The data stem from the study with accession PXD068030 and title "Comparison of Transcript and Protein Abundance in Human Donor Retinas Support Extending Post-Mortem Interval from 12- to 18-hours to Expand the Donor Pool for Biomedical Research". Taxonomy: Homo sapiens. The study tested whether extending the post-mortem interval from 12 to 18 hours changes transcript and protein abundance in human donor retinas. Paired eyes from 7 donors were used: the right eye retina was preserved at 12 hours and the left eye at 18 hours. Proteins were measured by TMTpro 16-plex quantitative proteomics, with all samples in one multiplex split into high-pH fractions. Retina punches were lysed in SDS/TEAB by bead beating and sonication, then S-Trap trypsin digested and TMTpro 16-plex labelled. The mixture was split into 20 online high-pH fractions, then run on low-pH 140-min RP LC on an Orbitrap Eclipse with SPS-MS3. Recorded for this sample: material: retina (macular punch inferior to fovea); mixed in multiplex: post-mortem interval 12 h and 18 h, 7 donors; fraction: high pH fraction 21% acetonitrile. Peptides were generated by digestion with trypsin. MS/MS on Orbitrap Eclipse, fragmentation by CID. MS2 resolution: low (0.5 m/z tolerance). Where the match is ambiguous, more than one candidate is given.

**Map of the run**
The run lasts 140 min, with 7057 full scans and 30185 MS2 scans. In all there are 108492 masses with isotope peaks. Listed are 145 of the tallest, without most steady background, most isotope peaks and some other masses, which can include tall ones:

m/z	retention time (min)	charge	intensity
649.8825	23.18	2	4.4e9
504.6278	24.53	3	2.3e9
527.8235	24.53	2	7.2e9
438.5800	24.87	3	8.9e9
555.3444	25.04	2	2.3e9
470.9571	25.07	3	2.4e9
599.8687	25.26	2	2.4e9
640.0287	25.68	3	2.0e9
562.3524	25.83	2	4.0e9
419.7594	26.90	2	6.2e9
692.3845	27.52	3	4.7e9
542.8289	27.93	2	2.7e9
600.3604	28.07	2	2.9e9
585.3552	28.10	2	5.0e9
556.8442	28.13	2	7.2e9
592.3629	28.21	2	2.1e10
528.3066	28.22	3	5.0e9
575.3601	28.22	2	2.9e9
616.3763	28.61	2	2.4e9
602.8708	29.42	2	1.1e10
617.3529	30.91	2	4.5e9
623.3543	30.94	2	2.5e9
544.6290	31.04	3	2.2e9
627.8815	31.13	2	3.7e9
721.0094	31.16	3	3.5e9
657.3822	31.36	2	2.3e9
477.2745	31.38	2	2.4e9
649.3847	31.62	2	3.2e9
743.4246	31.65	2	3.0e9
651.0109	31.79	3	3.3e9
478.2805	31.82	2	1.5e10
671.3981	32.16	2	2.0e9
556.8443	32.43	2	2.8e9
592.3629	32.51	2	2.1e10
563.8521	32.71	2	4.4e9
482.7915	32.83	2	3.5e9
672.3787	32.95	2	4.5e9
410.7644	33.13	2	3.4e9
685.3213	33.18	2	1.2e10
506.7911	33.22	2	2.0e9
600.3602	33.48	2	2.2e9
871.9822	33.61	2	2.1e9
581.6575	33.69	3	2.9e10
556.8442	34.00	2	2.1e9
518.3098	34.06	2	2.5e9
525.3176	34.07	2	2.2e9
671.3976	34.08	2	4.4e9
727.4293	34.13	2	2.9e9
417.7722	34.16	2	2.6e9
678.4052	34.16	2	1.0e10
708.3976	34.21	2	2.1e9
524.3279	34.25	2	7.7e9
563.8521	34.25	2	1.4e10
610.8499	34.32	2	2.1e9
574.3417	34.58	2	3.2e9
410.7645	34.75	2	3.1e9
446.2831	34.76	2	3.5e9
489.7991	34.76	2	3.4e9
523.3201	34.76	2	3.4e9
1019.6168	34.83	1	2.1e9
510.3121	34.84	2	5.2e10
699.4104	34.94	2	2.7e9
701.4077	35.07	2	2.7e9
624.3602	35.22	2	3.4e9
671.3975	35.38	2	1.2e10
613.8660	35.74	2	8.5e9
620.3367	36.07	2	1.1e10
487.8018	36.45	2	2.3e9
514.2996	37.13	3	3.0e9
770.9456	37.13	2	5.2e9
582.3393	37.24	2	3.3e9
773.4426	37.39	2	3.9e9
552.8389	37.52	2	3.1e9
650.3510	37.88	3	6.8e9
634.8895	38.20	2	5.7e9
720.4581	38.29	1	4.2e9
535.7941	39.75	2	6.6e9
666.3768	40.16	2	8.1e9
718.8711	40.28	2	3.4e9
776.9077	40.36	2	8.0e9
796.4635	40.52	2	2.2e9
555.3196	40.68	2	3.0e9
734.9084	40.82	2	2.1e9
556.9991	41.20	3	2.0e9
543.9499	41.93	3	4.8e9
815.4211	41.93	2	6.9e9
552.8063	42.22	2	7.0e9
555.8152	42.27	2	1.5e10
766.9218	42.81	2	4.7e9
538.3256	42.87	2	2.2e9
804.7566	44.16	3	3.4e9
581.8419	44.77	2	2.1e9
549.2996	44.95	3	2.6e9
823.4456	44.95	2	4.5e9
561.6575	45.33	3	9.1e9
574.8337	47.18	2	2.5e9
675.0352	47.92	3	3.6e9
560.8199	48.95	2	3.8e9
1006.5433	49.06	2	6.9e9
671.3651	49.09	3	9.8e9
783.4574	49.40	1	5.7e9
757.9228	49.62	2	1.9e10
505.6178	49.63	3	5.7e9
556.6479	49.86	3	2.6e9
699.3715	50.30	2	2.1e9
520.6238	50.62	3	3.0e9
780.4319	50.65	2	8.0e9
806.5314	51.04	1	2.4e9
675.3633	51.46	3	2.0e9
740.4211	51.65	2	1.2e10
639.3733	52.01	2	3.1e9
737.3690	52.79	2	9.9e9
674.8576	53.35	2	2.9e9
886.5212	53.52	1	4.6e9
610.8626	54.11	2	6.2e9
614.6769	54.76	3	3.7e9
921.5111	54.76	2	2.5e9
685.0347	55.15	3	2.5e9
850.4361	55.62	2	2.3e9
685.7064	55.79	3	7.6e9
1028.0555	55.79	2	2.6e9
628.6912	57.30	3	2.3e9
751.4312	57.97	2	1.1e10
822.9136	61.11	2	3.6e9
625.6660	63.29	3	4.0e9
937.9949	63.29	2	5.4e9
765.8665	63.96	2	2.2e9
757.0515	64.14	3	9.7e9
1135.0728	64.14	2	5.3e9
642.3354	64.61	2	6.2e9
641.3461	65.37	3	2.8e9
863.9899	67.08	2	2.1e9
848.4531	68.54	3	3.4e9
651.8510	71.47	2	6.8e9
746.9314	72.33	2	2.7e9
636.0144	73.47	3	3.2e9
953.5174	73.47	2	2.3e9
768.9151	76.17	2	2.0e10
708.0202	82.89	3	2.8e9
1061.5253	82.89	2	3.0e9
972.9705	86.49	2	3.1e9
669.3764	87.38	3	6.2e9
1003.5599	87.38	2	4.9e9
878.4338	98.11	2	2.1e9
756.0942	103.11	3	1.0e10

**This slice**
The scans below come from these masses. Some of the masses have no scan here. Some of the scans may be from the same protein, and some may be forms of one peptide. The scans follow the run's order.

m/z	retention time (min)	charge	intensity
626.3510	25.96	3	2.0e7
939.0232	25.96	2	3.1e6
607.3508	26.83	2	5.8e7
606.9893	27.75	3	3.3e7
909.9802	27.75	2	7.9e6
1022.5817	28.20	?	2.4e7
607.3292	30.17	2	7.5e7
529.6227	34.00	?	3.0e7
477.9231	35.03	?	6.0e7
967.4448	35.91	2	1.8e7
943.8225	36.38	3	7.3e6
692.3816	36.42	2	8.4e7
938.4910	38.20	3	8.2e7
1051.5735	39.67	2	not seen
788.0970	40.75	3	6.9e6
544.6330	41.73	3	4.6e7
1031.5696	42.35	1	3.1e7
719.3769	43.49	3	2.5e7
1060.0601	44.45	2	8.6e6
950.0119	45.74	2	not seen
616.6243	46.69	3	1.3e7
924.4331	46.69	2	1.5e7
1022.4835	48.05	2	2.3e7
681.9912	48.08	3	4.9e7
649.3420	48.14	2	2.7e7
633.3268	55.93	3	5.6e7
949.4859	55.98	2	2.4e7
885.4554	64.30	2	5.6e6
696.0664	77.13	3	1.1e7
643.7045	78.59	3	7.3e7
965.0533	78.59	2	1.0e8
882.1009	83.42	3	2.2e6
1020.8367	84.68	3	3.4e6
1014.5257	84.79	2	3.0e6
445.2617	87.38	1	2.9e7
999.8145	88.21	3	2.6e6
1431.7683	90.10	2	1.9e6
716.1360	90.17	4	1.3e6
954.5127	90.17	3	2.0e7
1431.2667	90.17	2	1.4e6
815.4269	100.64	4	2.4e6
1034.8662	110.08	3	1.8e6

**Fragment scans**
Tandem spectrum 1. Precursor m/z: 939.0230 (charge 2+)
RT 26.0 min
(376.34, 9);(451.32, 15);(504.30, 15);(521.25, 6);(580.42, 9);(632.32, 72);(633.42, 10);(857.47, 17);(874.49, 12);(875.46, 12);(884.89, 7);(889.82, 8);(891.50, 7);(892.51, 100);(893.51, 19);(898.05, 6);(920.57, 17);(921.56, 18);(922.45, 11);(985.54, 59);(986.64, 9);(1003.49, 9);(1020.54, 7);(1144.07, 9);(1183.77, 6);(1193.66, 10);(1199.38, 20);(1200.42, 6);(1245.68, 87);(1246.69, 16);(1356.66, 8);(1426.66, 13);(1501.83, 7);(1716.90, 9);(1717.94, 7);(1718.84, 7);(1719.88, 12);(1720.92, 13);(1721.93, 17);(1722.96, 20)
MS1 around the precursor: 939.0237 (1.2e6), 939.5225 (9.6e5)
Ions assigned: 376.34 b1; 451.32 y1; 504.30 b2; 580.42 y2; 632.32 b3; 633.42 b3 isotope; 857.47 b5; 874.49 y5-H2O; 875.46 y5-NH3; 892.51 y5; 893.51 y5 isotope; 985.54 b6; 986.64 b6 isotope; 1003.49 y6-NH3; 1020.54 y6; 1245.68 y8; 1246.69 y8 isotope; 1356.66 y9-NH3; 1426.66 b10; 1501.83 y10
Putative peptide: [+304.2071]-AQQPQQPSQEK[+304.2071] [99%]

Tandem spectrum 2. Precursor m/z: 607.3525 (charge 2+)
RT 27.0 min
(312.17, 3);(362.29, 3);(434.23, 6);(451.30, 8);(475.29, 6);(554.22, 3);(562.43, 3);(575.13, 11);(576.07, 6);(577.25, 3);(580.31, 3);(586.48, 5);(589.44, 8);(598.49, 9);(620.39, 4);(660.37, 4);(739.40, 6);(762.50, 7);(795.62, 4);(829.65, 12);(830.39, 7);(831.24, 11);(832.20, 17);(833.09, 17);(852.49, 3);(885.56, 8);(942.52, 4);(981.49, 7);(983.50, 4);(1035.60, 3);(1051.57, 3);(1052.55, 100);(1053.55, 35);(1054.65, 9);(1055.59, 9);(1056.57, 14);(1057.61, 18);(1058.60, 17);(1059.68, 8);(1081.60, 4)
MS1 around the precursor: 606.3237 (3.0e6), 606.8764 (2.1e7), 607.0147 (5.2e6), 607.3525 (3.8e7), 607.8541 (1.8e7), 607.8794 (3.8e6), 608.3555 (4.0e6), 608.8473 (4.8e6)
Ions assigned: 312.17 y3-NH3; 362.29 b1; 475.29 b2; 554.22 y5; 586.48 b3-NH3; 598.49 parent-H2O++; 660.37 b4; 852.49 y8; 885.56 b6; 942.52 b7
Putative peptide: [+304.2071]-GIQGPQGPR [90%]

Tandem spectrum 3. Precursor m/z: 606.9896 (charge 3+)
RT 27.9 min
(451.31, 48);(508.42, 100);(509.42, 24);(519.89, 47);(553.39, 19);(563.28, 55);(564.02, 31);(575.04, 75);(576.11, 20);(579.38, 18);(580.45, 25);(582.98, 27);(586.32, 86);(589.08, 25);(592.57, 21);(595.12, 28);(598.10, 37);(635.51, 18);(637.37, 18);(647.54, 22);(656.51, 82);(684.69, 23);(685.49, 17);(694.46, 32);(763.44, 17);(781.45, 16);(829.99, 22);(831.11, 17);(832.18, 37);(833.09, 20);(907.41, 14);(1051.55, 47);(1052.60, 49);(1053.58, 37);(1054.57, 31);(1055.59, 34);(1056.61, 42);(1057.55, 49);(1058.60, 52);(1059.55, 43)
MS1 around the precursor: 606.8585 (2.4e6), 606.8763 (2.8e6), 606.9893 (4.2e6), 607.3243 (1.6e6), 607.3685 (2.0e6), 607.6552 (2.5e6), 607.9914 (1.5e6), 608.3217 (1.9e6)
Ions assigned: 451.31 y1; 508.42 y2; 509.42 y2 isotope; 519.89 b7++; 563.28 b8++; 582.98 b9-H2O++; 635.51 b3; 637.37 y3; 647.54 b10-H2O++; 656.51 b10++; 684.69 b11++; 694.46 y4; 763.44 y5-H2O; 781.45 y5; 907.41 b6
Putative peptide: [+304.2071]-TTQSGQMSGEGK[+304.2071] [99%]

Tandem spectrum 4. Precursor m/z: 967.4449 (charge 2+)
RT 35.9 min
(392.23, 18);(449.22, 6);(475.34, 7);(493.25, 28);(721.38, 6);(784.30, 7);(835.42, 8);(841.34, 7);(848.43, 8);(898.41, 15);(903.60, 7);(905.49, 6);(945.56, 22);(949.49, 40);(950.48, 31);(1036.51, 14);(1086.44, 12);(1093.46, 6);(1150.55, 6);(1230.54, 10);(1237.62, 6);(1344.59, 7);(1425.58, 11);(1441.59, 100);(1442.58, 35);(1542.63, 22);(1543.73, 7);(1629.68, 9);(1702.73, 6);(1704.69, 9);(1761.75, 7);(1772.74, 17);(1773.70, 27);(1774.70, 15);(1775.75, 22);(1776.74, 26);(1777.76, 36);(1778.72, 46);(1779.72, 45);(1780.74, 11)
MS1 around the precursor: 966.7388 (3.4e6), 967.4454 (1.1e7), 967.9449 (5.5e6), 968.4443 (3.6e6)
Ions assigned: 392.23 b1; 475.34 b2-H2O; 493.25 b2; 721.38 y17++; 784.30 y8; 841.34 y9; 848.43 b7; 898.41 y10; 905.49 b8; 1036.51 b9; 1086.44 y12; 1093.46 b10; 1150.55 b11; 1230.54 y14; 1237.62 b12; 1344.59 y16; 1425.58 b14; 1441.59 y17; 1442.58 y17 isotope; 1542.63 y18; 1543.73 y18 isotope; 1702.73 b17
Putative peptide: [+304.2071]-STPGGGSGMGGSGMGGYGR [99%]

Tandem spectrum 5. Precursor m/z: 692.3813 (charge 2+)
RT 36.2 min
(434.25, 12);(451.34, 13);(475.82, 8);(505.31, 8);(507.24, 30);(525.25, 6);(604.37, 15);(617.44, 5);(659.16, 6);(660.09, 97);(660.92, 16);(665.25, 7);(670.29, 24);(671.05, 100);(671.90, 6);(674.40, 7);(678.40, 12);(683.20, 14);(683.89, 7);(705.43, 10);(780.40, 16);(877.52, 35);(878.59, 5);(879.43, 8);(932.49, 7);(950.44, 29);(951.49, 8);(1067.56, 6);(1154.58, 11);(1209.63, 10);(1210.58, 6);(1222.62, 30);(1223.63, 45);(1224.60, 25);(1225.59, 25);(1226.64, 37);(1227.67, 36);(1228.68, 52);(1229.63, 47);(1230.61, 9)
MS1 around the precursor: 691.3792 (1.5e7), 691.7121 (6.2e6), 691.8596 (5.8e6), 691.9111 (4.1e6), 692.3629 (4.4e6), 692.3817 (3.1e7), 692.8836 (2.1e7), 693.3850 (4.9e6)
Ions assigned: 434.25 b1; 475.82 y9++; 505.31 b2; 604.37 b3; 617.44 y6; 683.20 parent-H2O++; 780.40 y7; 879.43 y8; 932.49 y9-H2O; 950.44 y9 or b6-H2O; 1067.56 b7; 1209.63 b9; 1210.58 b9 isotope
Putative peptide: [+304.2071]-EAVYNSVAAR [90%]

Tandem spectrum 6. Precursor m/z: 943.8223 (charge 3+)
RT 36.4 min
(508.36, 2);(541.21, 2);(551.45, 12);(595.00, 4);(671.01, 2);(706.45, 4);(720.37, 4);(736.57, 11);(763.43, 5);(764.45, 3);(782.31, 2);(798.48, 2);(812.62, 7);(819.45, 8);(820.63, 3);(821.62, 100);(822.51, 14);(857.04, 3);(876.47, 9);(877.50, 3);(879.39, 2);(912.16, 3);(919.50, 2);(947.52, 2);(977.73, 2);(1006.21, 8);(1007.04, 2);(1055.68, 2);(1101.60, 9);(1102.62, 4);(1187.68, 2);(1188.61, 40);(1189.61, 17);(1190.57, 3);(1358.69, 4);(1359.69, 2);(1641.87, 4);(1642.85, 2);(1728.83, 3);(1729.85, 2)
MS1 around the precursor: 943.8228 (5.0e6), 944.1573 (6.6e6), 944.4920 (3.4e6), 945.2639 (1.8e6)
Ions assigned: 508.36 y2; 551.45 y9++; 706.45 y4; 720.37 b5; 736.57 y13++ or b14++; 763.43 y5; 764.45 y5 isotope; 819.45 b6; 820.63 b6 isotope; 821.62 y15++ or b16++; 857.04 y16++; 876.47 b7; 877.50 b7 isotope; 947.52 b8; 977.73 y19++; 1006.21 y20++; 1101.60 y9; 1102.62 y9 isotope; 1188.61 y10 or b11; 1728.83 b17; 1729.85 b17 isotope
Putative peptide: [+304.2071]-GETGAVGAP[+15.9949]GAP[+15.9949]GP[+15.9949]P[+15.9949]GSP[+15.9949]GPAGPTGK[+304.2071] [65%]

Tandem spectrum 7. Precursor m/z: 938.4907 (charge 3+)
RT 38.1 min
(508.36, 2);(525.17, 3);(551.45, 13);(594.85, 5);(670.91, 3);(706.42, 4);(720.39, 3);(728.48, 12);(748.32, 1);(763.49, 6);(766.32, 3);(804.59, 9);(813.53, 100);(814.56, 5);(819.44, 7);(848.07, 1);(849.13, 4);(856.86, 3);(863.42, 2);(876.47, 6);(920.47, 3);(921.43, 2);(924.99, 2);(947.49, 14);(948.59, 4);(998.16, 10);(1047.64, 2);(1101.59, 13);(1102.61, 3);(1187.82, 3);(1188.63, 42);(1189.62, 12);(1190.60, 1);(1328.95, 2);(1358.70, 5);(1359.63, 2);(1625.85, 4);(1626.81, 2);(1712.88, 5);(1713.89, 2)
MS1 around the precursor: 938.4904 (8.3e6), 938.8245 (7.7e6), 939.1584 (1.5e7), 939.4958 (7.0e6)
Ions assigned: 508.36 y2; 551.45 y9++; 706.42 y4; 720.39 b5; 728.48 b14++ or y13++; 763.49 y5; 804.59 b16-H2O++ or y15-H2O++; 813.53 y15++ or b16++; 819.44 b6; 849.13 y16++; 856.86 b17++; 876.47 b7; 947.49 b8; 948.59 b8 isotope; 998.16 y20++; 1047.64 y21++; 1101.59 y9; 1188.63 y10 or b11; 1712.88 b17; 1713.89 b17 isotope
Putative peptide: [+304.2071]-GETGAVGAP[+15.9949]GAP[+15.9949]GPP[+15.9949]GSP[+15.9949]GPAGPTGK[+304.2071] [35%]

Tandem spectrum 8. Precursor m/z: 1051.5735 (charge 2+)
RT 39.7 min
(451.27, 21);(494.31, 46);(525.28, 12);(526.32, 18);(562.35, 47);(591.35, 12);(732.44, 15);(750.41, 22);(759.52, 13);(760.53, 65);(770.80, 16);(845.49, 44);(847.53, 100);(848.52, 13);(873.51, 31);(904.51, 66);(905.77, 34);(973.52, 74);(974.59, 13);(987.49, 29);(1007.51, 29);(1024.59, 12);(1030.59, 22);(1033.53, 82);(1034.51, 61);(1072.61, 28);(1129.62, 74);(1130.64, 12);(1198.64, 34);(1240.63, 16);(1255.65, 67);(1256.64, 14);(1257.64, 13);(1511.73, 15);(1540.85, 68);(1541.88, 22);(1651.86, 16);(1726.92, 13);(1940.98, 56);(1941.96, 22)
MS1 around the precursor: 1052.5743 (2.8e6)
Ions assigned: 451.27 y1; 562.35 b3; 732.44 b5 or y4-H2O; 750.41 y4; 770.80 y13++; 845.49 b6; 847.53 y5; 848.52 y5 isotope; 904.51 y6; 973.52 b7; 974.59 b7 isotope; 1030.59 b8; 1072.61 y8; 1129.62 y9; 1130.64 y9 isotope; 1198.64 b10; 1240.63 y10-NH3; 1255.65 b11; 1256.64 b11 isotope; 1257.64 y10; 1540.85 y13; 1541.88 y13 isotope; 1651.86 b15; 1726.92 y15
Putative peptide: [+304.2071]-AGEP[+15.9949]GLQGPAGPP[+15.9949]GEK[+304.2071] [70%]

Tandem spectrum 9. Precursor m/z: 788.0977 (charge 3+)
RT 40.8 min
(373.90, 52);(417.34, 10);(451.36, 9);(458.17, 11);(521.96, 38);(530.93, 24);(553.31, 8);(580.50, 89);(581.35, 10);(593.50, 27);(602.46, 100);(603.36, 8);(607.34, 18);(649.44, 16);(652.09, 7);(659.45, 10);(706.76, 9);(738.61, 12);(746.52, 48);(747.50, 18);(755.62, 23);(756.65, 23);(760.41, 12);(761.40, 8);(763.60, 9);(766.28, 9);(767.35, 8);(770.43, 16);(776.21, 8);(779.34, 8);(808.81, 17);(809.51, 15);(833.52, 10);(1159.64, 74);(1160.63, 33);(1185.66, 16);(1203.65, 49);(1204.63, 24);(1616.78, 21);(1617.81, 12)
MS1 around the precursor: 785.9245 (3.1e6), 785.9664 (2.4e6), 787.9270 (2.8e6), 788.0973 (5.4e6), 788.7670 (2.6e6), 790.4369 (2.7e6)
Ions assigned: 373.90 y4++; 417.34 y5++; 451.36 y1; 530.93 b8++; 580.50 b9++; 593.50 y9-H2O++; 602.46 y9++; 607.34 b3; 649.44 y3; 652.09 y10++; 746.52 y4; 747.50 y4 isotope; 756.65 b13-H2O++; 808.81 b14++; 833.52 y5; 1159.64 b9; 1160.63 b9 isotope; 1185.66 y9-H2O; 1203.65 y9; 1204.63 y9 isotope; 1616.78 b14; 1617.81 b14 isotope
Putative peptide: [+304.2071]-SSQPSPTAVPASDSPPTK[+304.2071] [90%]

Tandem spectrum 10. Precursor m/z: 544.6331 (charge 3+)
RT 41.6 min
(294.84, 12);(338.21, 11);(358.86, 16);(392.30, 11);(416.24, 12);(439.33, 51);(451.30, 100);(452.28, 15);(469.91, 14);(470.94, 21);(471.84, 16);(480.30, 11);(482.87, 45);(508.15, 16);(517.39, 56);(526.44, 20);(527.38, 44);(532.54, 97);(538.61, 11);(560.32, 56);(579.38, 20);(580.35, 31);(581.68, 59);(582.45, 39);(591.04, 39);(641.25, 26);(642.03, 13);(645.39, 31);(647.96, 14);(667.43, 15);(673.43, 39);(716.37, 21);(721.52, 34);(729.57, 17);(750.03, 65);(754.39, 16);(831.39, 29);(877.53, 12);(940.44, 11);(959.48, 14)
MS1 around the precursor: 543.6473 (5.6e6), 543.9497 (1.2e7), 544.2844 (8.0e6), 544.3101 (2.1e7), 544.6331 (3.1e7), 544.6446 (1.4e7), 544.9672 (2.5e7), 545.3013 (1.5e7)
Ions assigned: 294.84 y4++; 338.21 y2; 358.86 y6++; 392.30 b1; 416.24 y7++; 451.30 y3; 452.28 y3 isotope; 480.30 y8++; 538.61 parent-H2O+++; 560.32 b3; 645.39 y5; 647.96 b10++; 673.43 b4; 716.37 y6; 729.57 b11++; 831.39 y7; 959.48 y8
Putative peptide: [+304.2071]-SPALQDAGHLYR [99%]

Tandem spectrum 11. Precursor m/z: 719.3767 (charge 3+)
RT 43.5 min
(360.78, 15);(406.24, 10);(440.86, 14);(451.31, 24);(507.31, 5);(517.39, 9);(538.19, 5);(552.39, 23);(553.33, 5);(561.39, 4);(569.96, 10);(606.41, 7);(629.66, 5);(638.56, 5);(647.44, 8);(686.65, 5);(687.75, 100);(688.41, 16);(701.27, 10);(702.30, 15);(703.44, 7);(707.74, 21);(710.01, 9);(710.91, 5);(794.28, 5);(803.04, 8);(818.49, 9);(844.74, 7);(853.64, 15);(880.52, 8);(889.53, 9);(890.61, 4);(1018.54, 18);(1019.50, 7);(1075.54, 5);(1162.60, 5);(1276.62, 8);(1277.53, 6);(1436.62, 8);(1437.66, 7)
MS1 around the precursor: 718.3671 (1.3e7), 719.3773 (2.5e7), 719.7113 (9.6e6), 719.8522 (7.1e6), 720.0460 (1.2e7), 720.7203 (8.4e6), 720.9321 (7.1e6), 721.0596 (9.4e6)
Ions assigned: 360.78 y4++; 406.24 b1; 440.86 y5++; 451.31 y1; 538.19 b8++; 552.39 y2; 553.33 y2 isotope; 569.96 y8++; 606.41 y3-NH3; 710.01 b11-H2O++; 803.04 b13++; 818.49 b5; 853.64 b14++; 880.52 y5; 889.53 b6; 890.61 b6 isotope; 1018.54 b7; 1019.50 b7 isotope; 1075.54 b8; 1162.60 b9; 1276.62 b10; 1277.53 b10 isotope; 1436.62 b11; 1437.66 b11 isotope
Putative peptide: [+304.2071]-TPSLDAEGSNC[+57.0215]PATK[+304.2071] [99%]

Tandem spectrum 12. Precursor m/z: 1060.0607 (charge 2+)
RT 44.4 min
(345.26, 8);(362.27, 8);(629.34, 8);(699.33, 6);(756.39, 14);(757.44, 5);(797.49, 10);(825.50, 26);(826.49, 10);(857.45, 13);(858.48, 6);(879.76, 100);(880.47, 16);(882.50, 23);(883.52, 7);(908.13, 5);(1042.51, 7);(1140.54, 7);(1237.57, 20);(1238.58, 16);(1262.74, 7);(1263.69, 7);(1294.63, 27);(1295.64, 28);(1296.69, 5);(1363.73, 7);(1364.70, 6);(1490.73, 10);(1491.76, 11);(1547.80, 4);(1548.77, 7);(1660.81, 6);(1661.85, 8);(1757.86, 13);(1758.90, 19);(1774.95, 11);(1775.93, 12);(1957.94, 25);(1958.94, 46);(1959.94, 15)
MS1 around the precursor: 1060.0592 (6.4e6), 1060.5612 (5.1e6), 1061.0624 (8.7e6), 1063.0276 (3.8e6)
Ions assigned: 345.26 y3; 362.27 b1; 629.34 b4; 699.33 y7; 756.39 y8; 757.44 y8 isotope; 797.49 a6; 825.50 b6; 826.49 b6 isotope; 857.45 y9; 858.48 y9 isotope; 879.76 y19++; 882.50 b7; 883.52 b7 isotope; 1140.54 y12; 1237.57 y13; 1238.58 y13 isotope; 1262.74 b11; 1263.69 b11 isotope; 1294.63 y14; 1363.73 b12; 1364.70 b12 isotope; 1490.73 y16; 1491.76 y16 isotope; 1547.80 y17; 1660.81 y18; 1661.85 y18 isotope; 1757.86 y19; 1774.95 b17; 1775.93 b17 isotope
Putative peptide: [+304.2071]-GPP[+15.9949]GPVGPP[+15.9949]GLTGPAGEP[+15.9949]GR [70%]

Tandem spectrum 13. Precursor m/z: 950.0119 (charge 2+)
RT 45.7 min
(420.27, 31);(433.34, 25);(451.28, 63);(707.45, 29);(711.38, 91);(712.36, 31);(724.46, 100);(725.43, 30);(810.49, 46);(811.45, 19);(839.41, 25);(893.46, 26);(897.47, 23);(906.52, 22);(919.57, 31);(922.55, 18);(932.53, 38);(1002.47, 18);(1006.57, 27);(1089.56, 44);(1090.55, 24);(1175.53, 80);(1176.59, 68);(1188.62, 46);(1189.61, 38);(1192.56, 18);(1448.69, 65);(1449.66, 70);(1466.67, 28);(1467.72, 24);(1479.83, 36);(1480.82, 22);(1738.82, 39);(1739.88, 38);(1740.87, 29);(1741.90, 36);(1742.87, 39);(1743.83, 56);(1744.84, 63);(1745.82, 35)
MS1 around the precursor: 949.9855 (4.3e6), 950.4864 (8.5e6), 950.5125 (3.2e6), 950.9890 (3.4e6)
Ions assigned: 420.27 b1; 433.34 y1-H2O; 451.28 y1; 707.45 y5; 893.46 b5; 919.57 y7; 1006.57 y8; 1192.56 b8; 1448.69 b12; 1449.66 b12 isotope; 1479.83 y12; 1480.82 y12 isotope
Putative peptide: [+304.2071]-N[+0.9840]C[+57.0215]TIVSPDAGGAK[+304.2071] [65%]

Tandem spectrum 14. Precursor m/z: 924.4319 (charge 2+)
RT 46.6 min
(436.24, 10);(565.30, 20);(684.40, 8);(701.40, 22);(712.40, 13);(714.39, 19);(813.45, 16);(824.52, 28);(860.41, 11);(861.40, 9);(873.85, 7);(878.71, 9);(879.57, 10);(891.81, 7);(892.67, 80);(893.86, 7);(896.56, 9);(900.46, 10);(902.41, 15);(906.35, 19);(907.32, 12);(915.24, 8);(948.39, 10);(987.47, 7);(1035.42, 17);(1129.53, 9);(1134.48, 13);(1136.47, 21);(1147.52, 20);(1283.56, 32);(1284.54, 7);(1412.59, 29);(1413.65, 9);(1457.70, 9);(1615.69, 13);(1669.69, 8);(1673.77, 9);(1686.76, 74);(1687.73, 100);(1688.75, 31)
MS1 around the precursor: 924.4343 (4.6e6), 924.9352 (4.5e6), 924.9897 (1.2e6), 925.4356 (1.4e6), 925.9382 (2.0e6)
Ions assigned: 436.24 b1; 565.30 b2; 684.40 a3; 701.40 y6; 712.40 b3; 813.45 b4; 861.40 y7; 900.46 b5; 915.24 parent-H2O++; 948.39 y8; 987.47 b6; 1035.42 y9; 1129.53 b7-H2O; 1136.47 y10; 1147.52 b7; 1283.56 y11; 1284.54 y11 isotope; 1412.59 y12; 1413.65 y12 isotope; 1457.70 b10; 1673.77 b12
Putative peptide: [+304.2071]-MEFTSSC[+57.0215]PNVSER [99%]

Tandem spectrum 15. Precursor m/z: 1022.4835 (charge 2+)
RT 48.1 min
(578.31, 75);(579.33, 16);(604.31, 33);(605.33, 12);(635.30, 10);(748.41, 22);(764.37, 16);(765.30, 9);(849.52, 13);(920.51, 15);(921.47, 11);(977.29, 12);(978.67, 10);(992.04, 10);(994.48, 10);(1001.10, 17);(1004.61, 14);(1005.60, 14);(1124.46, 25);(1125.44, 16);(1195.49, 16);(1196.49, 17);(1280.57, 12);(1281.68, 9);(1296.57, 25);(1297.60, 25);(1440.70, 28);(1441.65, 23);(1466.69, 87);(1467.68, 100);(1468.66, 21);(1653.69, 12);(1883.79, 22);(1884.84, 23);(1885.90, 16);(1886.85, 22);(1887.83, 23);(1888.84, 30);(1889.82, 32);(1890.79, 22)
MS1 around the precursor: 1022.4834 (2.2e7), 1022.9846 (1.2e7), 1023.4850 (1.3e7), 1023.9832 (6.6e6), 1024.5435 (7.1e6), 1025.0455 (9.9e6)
Ions assigned: 578.31 b3; 579.33 b3 isotope; 604.31 y5; 605.33 y5 isotope; 635.30 b4; 748.41 b5; 764.37 y6; 765.30 y6 isotope; 849.52 b6; 920.51 b7; 921.47 b7 isotope; 1124.46 y9; 1125.44 y9 isotope; 1195.49 y10; 1280.57 b10; 1281.68 b10 isotope; 1296.57 y11; 1297.60 y11 isotope; 1440.70 b11; 1441.65 b11 isotope; 1466.69 y13
Putative peptide: [+304.2071]-SADGLTASC[+57.0215]LC[+57.0215]PATC[+57.0215]R [90%]

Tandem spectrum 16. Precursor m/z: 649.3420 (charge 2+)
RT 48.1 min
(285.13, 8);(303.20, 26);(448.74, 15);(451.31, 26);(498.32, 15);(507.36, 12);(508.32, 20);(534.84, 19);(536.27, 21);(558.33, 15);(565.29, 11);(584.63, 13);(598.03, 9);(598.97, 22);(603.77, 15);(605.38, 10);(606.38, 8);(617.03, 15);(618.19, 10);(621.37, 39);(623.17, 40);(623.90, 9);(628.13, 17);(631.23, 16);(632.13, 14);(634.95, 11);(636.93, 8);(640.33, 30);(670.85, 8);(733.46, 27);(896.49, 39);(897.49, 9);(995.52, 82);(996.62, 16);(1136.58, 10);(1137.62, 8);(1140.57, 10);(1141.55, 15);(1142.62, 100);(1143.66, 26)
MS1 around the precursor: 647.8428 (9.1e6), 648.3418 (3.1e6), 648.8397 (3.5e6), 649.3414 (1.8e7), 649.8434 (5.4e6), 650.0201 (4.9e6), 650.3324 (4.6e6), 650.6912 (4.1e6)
Ions assigned: 285.13 y2-H2O; 303.20 y2; 507.36 b2; 565.29 y4; 640.33 parent-H2O++; 733.46 b4; 896.49 b5; 897.49 b5 isotope; 995.52 b6; 996.62 b6 isotope; 1142.62 b7; 1143.66 b7 isotope
Putative peptide: [+304.2071]-TTPEYVFH [99%]

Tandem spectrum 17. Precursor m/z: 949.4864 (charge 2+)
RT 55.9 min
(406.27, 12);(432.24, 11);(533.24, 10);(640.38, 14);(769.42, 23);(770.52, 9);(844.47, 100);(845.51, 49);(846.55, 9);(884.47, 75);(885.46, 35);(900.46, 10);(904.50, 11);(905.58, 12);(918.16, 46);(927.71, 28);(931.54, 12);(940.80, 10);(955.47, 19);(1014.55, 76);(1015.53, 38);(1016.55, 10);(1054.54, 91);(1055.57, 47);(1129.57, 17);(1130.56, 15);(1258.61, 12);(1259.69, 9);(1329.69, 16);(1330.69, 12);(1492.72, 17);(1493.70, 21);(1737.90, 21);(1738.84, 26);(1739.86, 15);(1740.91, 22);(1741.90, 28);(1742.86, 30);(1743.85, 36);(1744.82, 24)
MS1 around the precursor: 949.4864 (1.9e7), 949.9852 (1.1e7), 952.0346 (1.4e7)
Ions assigned: 406.27 b1; 432.24 y3; 533.24 y4; 640.38 b3; 769.42 b4; 770.52 b4 isotope; 844.47 y7; 845.51 y7 isotope; 884.47 b5; 885.46 b5 isotope; 940.80 parent-H2O++; 955.47 b6; 1014.55 y9; 1015.53 y9 isotope; 1054.54 b7; 1055.57 b7 isotope; 1129.57 y10; 1130.56 y10 isotope; 1258.61 y11; 1259.69 y11 isotope; 1329.69 y12; 1330.69 y12 isotope; 1492.72 y13
Putative peptide: [+304.2071]-TYAEDAVPTLTPC[+57.0215]R [99%]

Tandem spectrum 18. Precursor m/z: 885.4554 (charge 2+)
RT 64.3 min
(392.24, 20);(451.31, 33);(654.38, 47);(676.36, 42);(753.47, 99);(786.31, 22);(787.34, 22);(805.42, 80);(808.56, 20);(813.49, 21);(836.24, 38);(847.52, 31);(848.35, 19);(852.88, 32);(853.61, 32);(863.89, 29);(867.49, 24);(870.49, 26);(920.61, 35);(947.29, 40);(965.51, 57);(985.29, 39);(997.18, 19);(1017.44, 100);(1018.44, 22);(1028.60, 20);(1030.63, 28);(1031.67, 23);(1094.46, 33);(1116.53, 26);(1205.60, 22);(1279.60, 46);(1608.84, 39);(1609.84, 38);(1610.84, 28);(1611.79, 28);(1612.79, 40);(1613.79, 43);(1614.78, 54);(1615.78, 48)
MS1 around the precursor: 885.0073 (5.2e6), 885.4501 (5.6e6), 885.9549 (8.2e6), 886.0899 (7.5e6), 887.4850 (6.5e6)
Ions assigned: 392.24 b1; 654.38 b3; 676.36 y5; 753.47 b4; 805.42 y6; 920.61 y7; 965.51 b6; 1017.44 y8; 1018.44 y8 isotope; 1094.46 b7; 1116.53 y9; 1279.60 y10
Putative peptide: [+304.2071]-SVYVPDEWEVSR [99%]

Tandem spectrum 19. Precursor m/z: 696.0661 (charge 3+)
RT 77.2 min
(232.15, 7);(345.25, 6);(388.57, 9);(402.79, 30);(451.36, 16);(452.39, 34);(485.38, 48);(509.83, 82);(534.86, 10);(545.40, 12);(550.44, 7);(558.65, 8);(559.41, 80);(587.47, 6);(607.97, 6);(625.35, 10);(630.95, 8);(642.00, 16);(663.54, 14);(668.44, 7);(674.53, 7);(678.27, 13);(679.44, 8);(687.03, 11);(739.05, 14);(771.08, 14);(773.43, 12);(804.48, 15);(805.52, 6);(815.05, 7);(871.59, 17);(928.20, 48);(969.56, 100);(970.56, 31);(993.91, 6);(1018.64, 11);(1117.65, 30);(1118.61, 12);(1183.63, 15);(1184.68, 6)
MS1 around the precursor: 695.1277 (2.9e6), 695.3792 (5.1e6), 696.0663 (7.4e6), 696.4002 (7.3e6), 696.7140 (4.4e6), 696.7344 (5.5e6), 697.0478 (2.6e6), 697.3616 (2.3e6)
Ions assigned: 232.15 y2; 345.25 y3; 402.79 b5++; 452.39 b6++; 485.38 y9++; 509.83 b7++; 534.86 y10++; 545.40 b2-H2O; 550.44 b8-H2O++; 559.41 b8++; 587.47 y5; 607.97 b9++; 642.00 y12++; 773.43 y7; 804.48 b5; 805.52 b5 isotope; 815.05 b13++; 871.59 b14++; 928.20 b15++; 969.56 y9; 970.56 y9 isotope; 1018.64 b7; 1117.65 b8; 1118.61 b8 isotope; 1183.63 y11; 1184.68 y11 isotope
Putative peptide: [+304.2071]-R[+0.9840]TGAIVDVPVGEELLGR [75%]

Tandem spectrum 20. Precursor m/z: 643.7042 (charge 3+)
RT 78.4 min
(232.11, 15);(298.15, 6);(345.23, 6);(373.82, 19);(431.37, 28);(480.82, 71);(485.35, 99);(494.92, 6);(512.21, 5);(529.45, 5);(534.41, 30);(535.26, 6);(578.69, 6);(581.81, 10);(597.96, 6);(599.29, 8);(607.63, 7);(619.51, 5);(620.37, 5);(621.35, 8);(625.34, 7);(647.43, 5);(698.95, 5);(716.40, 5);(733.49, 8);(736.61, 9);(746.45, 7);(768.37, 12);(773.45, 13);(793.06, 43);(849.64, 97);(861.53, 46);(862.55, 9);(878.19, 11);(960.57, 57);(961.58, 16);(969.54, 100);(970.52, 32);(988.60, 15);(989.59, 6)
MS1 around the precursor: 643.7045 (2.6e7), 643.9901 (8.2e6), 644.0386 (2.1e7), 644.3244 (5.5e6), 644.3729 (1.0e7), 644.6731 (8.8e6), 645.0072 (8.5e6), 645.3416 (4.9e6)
Ions assigned: 232.11 y2; 345.23 y3; 373.82 b5++; 431.37 b6++; 480.82 b7++; 485.35 y9++; 529.45 b8++; 534.41 b3; 535.26 b3 isotope; 607.63 b10++; 619.51 a4; 647.43 b4; 716.40 y6; 736.61 b12++; 746.45 b5; 773.45 y7; 793.06 b13++; 849.64 b14++; 861.53 b6; 862.55 b6 isotope; 878.19 b15++; 960.57 b7; 961.58 b7 isotope; 969.54 y9; 970.52 y9 isotope
Putative peptide: [+304.2071]-TGAIVDVPVGEELLGR [99%]

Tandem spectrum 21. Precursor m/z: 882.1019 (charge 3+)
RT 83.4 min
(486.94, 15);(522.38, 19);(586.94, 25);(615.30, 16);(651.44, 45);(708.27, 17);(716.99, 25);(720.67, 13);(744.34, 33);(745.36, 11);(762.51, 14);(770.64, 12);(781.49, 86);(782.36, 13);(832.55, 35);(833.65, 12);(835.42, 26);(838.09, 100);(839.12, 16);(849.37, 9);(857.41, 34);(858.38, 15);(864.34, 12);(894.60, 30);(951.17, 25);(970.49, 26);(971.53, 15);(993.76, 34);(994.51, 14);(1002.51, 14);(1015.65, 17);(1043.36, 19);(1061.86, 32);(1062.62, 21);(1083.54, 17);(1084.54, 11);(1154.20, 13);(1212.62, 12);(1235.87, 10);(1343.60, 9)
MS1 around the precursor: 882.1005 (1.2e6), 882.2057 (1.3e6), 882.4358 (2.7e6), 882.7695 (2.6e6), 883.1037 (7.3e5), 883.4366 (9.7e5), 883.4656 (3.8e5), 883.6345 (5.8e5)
Ions assigned: 486.94 b7++; 522.38 b8++ or a3; 586.94 b9++; 615.30 y4; 651.44 b10++; 716.99 b11++; 744.34 y5; 745.36 y5 isotope; 781.49 b12++; 835.42 b6; 838.09 b13++; 857.41 y6; 858.38 y6 isotope; 894.60 b14++; 951.17 b15++; 970.49 y7; 971.53 y7 isotope; 1015.65 b16++; 1083.54 y8; 1084.54 y8 isotope; 1154.20 b18++; 1212.62 y9; 1235.87 b19++; 1343.60 y10
Putative peptide: [+304.2071]-SSAGIDHAEEMELLLENYYR [99%]

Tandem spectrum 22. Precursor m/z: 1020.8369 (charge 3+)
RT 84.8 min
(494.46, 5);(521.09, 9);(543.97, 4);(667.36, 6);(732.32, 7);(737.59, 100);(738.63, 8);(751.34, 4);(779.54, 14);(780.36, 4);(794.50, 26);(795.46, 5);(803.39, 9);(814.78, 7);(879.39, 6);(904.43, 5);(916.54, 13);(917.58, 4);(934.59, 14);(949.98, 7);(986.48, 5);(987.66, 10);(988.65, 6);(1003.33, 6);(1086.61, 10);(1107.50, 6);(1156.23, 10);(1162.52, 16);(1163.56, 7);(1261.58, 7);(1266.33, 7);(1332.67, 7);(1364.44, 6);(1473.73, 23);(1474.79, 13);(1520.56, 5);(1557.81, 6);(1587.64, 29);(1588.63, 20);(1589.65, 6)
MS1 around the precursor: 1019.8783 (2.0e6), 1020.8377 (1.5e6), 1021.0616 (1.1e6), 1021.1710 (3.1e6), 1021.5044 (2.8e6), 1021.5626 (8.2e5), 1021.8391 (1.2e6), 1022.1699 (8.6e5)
Ions assigned: 732.32 y6; 737.59 b12++; 794.50 y15++; 803.39 y7 or b6; 904.43 y8; 916.54 b7; 917.58 b7 isotope; 949.98 b17++; 987.66 b8; 988.65 b8 isotope; 1086.61 b9; 1156.23 b21-H2O++; 1162.52 y10; 1163.56 y10 isotope; 1261.58 y11; 1266.33 b23++; 1332.67 y12; 1364.44 b25-H2O++; 1473.73 b12; 1474.79 b12 isotope; 1587.64 y15; 1588.63 y15 isotope
Putative peptide: [+304.2071]-AAGELGIAVC[+57.0215]NIPSAAVEETADSTIC[+57.0215]H [90%]

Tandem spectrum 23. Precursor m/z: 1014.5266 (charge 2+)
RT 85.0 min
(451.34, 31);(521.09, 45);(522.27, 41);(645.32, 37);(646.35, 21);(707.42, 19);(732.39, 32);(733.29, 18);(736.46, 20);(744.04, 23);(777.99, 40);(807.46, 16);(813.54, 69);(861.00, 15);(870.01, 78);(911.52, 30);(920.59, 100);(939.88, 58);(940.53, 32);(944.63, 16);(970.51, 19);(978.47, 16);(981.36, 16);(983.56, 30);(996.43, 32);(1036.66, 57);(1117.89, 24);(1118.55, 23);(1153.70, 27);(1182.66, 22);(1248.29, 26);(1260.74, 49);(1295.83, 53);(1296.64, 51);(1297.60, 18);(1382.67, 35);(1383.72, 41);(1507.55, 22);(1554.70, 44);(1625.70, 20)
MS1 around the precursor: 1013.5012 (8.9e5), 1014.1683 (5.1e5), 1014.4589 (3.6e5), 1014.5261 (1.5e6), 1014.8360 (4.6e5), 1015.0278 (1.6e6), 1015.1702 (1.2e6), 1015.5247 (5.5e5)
Ions assigned: 707.42 b4; 1182.66 b8; 1554.70 b12; 1625.70 b13
Putative peptide: [+304.2071]-DLSSPSQYDTGVALTGL [90%]

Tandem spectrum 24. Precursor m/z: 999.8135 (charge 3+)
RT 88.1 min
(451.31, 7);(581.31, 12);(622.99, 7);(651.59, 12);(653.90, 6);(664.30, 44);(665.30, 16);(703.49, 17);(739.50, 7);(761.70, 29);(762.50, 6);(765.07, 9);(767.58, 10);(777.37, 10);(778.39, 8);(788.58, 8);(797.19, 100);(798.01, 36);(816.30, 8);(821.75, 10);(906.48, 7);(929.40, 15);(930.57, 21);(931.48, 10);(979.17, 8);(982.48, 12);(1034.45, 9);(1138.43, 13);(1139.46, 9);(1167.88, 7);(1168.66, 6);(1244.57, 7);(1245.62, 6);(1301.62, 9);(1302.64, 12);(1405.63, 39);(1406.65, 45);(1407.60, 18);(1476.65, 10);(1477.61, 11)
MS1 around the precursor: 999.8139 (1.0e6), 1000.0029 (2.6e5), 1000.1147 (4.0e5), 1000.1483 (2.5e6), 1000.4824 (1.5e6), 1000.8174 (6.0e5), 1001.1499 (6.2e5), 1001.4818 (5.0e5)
Ions assigned: 581.31 b2; 622.99 y10++; 651.59 y11++; 653.90 b8++; 664.30 y5; 665.30 y5 isotope; 703.49 b9++; 761.70 y13++; 767.58 b11++; 777.37 y6; 797.19 y14++; 930.57 y17++; 982.48 b15++; 1034.45 y8; 1138.43 b6; 1139.46 b6 isotope; 1167.88 b18++; 1244.57 y10; 1245.62 y10 isotope; 1301.62 y11; 1405.63 b9; 1476.65 b10; 1477.61 b10 isotope
Putative peptide: [+304.2071]-YIYDQC[+47.9847]PAVAGYGPIEQLPDYNR [35%]

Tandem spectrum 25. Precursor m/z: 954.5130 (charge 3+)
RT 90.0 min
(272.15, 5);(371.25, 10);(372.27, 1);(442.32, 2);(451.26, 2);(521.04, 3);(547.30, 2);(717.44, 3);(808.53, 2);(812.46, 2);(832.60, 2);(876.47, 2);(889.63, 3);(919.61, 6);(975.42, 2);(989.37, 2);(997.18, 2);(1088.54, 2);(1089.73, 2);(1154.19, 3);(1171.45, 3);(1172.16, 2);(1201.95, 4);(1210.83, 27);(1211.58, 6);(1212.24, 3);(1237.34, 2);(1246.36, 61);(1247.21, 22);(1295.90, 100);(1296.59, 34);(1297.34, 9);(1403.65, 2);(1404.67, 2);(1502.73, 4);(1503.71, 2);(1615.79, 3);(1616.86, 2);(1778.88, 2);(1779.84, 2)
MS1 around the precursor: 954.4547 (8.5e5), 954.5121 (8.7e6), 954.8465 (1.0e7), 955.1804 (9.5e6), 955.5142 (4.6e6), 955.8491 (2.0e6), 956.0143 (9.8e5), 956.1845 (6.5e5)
Ions assigned: 272.15 y2; 371.25 y3; 372.27 y3 isotope; 442.32 y4; 547.30 b2; 717.44 b4; 812.46 y7; 889.63 b6; 1088.54 b8-NH3; 1089.73 b8-NH3 isotope; 1154.19 b19++; 1210.83 b20++; 1237.34 b21-H2O++; 1246.36 b21++; 1295.90 b22++; 1403.65 b11; 1404.67 b11 isotope; 1502.73 b12; 1503.71 b12 isotope; 1615.79 b13; 1616.86 b13 isotope; 1778.88 b14; 1779.84 b14 isotope
Putative peptide: [+304.2071]-EIAVGDSEGQIVIYDVGEQIAVPR [90%]

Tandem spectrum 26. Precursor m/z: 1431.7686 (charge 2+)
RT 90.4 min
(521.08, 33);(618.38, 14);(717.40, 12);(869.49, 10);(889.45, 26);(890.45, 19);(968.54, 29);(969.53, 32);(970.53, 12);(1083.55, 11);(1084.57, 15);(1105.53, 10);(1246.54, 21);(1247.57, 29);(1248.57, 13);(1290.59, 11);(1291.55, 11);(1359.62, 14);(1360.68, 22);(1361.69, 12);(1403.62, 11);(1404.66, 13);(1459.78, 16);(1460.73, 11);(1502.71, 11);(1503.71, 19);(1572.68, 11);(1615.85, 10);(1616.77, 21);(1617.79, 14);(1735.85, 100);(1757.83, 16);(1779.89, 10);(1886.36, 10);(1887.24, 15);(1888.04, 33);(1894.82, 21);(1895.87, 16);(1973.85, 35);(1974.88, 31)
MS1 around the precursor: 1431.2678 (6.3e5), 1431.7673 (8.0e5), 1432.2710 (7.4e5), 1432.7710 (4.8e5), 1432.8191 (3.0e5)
Ions assigned: 618.38 b3; 717.40 b4; 869.49 y8; 889.45 b6; 968.54 y9; 1083.55 y10; 1105.53 b8; 1246.54 y11; 1290.59 b10; 1359.62 y12; 1403.62 b11; 1502.71 b12; 1615.85 b13
Putative peptide: [+304.2071]-EIAVGDSEGQIVIYDVGEQIAVPR as its M+1 isotope [95%]

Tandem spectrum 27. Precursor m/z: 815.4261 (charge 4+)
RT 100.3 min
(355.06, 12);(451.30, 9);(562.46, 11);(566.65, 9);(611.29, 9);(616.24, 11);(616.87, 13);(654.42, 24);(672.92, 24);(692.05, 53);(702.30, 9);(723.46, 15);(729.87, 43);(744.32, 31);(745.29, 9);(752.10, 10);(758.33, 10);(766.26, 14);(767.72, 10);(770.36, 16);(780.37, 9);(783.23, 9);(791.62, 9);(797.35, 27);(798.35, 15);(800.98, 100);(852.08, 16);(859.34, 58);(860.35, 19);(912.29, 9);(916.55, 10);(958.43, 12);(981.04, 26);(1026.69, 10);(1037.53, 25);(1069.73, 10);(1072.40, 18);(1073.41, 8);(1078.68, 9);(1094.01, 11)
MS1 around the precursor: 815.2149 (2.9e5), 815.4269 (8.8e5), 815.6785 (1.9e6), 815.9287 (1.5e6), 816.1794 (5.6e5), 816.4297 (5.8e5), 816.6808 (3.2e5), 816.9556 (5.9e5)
Ions assigned: 562.46 a2; 616.24 b8++; 672.92 b9++; 702.30 b3-NH3; 723.46 b10++; 744.32 y6; 745.29 y6 isotope; 752.10 b11++; 852.08 b13++; 859.34 y7; 860.35 y7 isotope; 916.55 b14++; 958.43 y8; 981.04 b15++; 1026.69 b25+++; 1037.53 b16++; 1072.40 y9; 1073.41 y9 isotope; 1094.01 b17++
Putative peptide: [+304.2071]-REEEANVVLTGTVEEILNVDPVQHTY [99%]

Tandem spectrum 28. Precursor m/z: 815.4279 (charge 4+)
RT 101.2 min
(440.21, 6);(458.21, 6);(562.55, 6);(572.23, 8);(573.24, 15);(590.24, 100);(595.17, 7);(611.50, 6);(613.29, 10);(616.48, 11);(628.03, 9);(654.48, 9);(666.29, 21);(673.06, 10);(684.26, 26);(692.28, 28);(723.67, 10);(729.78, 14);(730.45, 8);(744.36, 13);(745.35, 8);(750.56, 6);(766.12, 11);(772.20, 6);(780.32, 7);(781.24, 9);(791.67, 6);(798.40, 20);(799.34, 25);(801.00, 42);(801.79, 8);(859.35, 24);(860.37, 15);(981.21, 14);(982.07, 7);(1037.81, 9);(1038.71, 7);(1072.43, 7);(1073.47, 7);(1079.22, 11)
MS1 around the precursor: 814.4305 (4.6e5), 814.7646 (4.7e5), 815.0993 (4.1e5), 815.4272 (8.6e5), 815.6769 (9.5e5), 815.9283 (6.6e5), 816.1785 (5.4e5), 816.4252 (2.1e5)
Same precursor as scan 27. The peaks in common include scan 27's b8++, b9++, b10++, b15++, b16++, y6, y7 and y9.
Ions assigned: 572.23 b2-H2O; 573.24 b2-NH3; 590.24 b2; 616.48 b8++; 673.06 b9++; 723.67 b10++; 744.36 y6; 745.35 y6 isotope; 859.35 y7; 860.37 y7 isotope; 981.21 b15++; 1037.81 b16++; 1072.43 y9
Putative peptide: [+304.2071]-REEEANVVLTGTVEEILNVDPVQHTY [85%]

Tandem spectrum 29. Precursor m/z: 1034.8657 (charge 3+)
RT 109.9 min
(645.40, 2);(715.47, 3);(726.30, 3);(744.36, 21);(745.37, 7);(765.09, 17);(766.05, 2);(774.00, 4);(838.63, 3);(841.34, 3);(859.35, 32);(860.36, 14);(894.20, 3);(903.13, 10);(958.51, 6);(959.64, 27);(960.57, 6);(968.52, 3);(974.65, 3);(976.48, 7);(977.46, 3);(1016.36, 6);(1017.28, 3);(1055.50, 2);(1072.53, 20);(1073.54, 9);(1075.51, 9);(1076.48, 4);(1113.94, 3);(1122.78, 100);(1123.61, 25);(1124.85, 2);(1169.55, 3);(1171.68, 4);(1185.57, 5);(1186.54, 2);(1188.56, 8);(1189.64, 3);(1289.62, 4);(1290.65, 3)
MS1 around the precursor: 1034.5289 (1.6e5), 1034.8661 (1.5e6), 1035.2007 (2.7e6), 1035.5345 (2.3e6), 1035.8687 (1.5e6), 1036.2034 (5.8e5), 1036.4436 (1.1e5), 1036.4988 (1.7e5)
Against scan 27, the neutral mass is about 156.10 Da lighter. Recurring here: that scan's y6, y7 and y9. Moved by the same mass, divided by the ion's charge: scan 27's b13++ to 774.00 (b12++ here), b15++ to 903.13 (b14++ here), b16++ to 959.64 (b15++ here).
Ions assigned: 726.30 y6-H2O; 744.36 y6; 765.09 b12-H2O++; 774.00 b12++; 841.34 y7-H2O; 859.35 y7; 903.13 b14++; 959.64 b15++; 976.48 b6; 977.46 b6 isotope; 1072.53 y9; 1073.54 y9 isotope; 1075.51 b7; 1076.48 b7 isotope; 1122.78 b18++; 1185.57 y10; 1186.54 y10 isotope; 1188.56 b8; 1189.64 b8 isotope; 1289.62 b9; 1290.65 b9 isotope
Putative peptide: [+304.2071]-EEEANVVLTGTVEEILNVDPVQHTY [90%]

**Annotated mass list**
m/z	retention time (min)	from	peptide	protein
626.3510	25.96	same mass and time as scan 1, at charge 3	[+304.2071]-AQQPQQPSQEK[+304.2071]	COG1
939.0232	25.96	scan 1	[+304.2071]-AQQPQQPSQEK[+304.2071]	COG1
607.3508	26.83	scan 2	[+304.2071]-GIQGPQGPR	COL2A1
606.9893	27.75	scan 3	[+304.2071]-TTQSGQMSGEGK[+304.2071]	CPSF6
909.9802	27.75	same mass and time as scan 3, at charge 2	[+304.2071]-TTQSGQMSGEGK[+304.2071]	CPSF6
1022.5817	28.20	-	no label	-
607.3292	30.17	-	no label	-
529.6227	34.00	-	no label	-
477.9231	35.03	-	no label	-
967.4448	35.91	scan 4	[+304.2071]-STPGGGSGMGGSGMGGYGR	HNRNPH3
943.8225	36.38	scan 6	[+304.2071]-GETGAVGAP[+15.9949]GAP[+15.9949]GP[+15.9949]P[+15.9949]GSP[+15.9949]GPAGPTGK[+304.2071] (uncertain)	COL2A1, if the peptide is right
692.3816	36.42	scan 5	[+304.2071]-EAVYNSVAAR	CTBP2
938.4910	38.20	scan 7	[+304.2071]-GETGAVGAP[+15.9949]GAP[+15.9949]GPP[+15.9949]GSP[+15.9949]GPAGPTGK[+304.2071] (only a guess)	COL2A1, if the peptide is right
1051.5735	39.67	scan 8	[+304.2071]-AGEP[+15.9949]GLQGPAGPP[+15.9949]GEK[+304.2071] (uncertain)	COL2A1, if the peptide is right
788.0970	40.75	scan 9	[+304.2071]-SSQPSPTAVPASDSPPTK[+304.2071]	MAP7D1
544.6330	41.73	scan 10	[+304.2071]-SPALQDAGHLYR	CTBP2
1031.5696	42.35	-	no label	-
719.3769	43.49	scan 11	[+304.2071]-TPSLDAEGSNC[+57.0215]PATK[+304.2071]	AGRN
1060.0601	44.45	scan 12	[+304.2071]-GPP[+15.9949]GPVGPP[+15.9949]GLTGPAGEP[+15.9949]GR (uncertain)	COL2A1, if the peptide is right
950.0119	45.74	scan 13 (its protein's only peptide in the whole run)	[+304.2071]-N[+0.9840]C[+57.0215]TIVSPDAGGAK[+304.2071] (uncertain)	PRPS1, if the peptide is right (rests on one peptide)
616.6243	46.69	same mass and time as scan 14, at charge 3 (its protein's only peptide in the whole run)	[+304.2071]-MEFTSSC[+57.0215]PNVSER	CRYBA1 (rests on one peptide)
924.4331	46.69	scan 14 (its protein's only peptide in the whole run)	[+304.2071]-MEFTSSC[+57.0215]PNVSER	CRYBA1 (rests on one peptide)
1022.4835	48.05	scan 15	[+304.2071]-SADGLTASC[+57.0215]LC[+57.0215]PATC[+57.0215]R	AGRN
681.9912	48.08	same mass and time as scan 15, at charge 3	[+304.2071]-SADGLTASC[+57.0215]LC[+57.0215]PATC[+57.0215]R	AGRN
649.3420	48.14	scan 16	[+304.2071]-TTPEYVFH	DYNC1I2 (or a close relative)
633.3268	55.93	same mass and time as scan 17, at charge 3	[+304.2071]-TYAEDAVPTLTPC[+57.0215]R	UQCRC1
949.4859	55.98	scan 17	[+304.2071]-TYAEDAVPTLTPC[+57.0215]R	UQCRC1
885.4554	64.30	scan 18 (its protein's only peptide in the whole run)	[+304.2071]-SVYVPDEWEVSR	INSR (rests on one peptide)
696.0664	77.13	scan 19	[+304.2071]-R[+0.9840]TGAIVDVPVGEELLGR (uncertain)	ATP5F1A, if the peptide is right
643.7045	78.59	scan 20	[+304.2071]-TGAIVDVPVGEELLGR	ATP5F1A
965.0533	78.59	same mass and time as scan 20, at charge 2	[+304.2071]-TGAIVDVPVGEELLGR	ATP5F1A
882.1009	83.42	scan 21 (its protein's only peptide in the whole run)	[+304.2071]-SSAGIDHAEEMELLLENYYR	MRS2 (rests on one peptide)
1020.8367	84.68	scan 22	[+304.2071]-AAGELGIAVC[+57.0215]NIPSAAVEETADSTIC[+57.0215]H	CTBP2 (or a close relative)
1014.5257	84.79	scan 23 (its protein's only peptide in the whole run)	[+304.2071]-DLSSPSQYDTGVALTGL	AP3D1 (rests on one peptide)
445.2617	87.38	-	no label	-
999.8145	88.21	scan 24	[+304.2071]-YIYDQC[+47.9847]PAVAGYGPIEQLPDYNR (only a guess)	UQCRC1, if the peptide is right
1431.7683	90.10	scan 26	[+304.2071]-EIAVGDSEGQIVIYDVGEQIAVPR as its M+1 isotope	DYNC1I2
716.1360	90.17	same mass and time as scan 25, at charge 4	[+304.2071]-EIAVGDSEGQIVIYDVGEQIAVPR	DYNC1I2
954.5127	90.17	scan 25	[+304.2071]-EIAVGDSEGQIVIYDVGEQIAVPR	DYNC1I2
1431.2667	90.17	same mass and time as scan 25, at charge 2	[+304.2071]-EIAVGDSEGQIVIYDVGEQIAVPR	DYNC1I2
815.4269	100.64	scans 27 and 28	[+304.2071]-REEEANVVLTGTVEEILNVDPVQHTY	AGRN
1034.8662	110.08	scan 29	[+304.2071]-EEEANVVLTGTVEEILNVDPVQHTY	AGRN

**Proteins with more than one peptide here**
- Scans 5, 10 and 22: 3 peptides of Isoform 2 of C-terminal-binding protein 2 (CTBP2, P56545-2). These scans cover residues 73-82, 155-166 and 655-681 of its 985 residues. 1 of the peptides could also come from a close relative.
- Scans 11, 15, 27, 28 and 29: 4 peptides of Agrin (AGRN, O00468). These scans cover residues 39-64, 262-277 and 1118-1132 of its 2068 residues.
- Scans 16, 25 and 26: 2 peptides of Cytoplasmic dynein 1 intermediate chain 2 (DYNC1I2, Q13409). These scans cover residues 323-330 and 584-607 of its 638 residues. 1 of the peptides could also come from a close relative.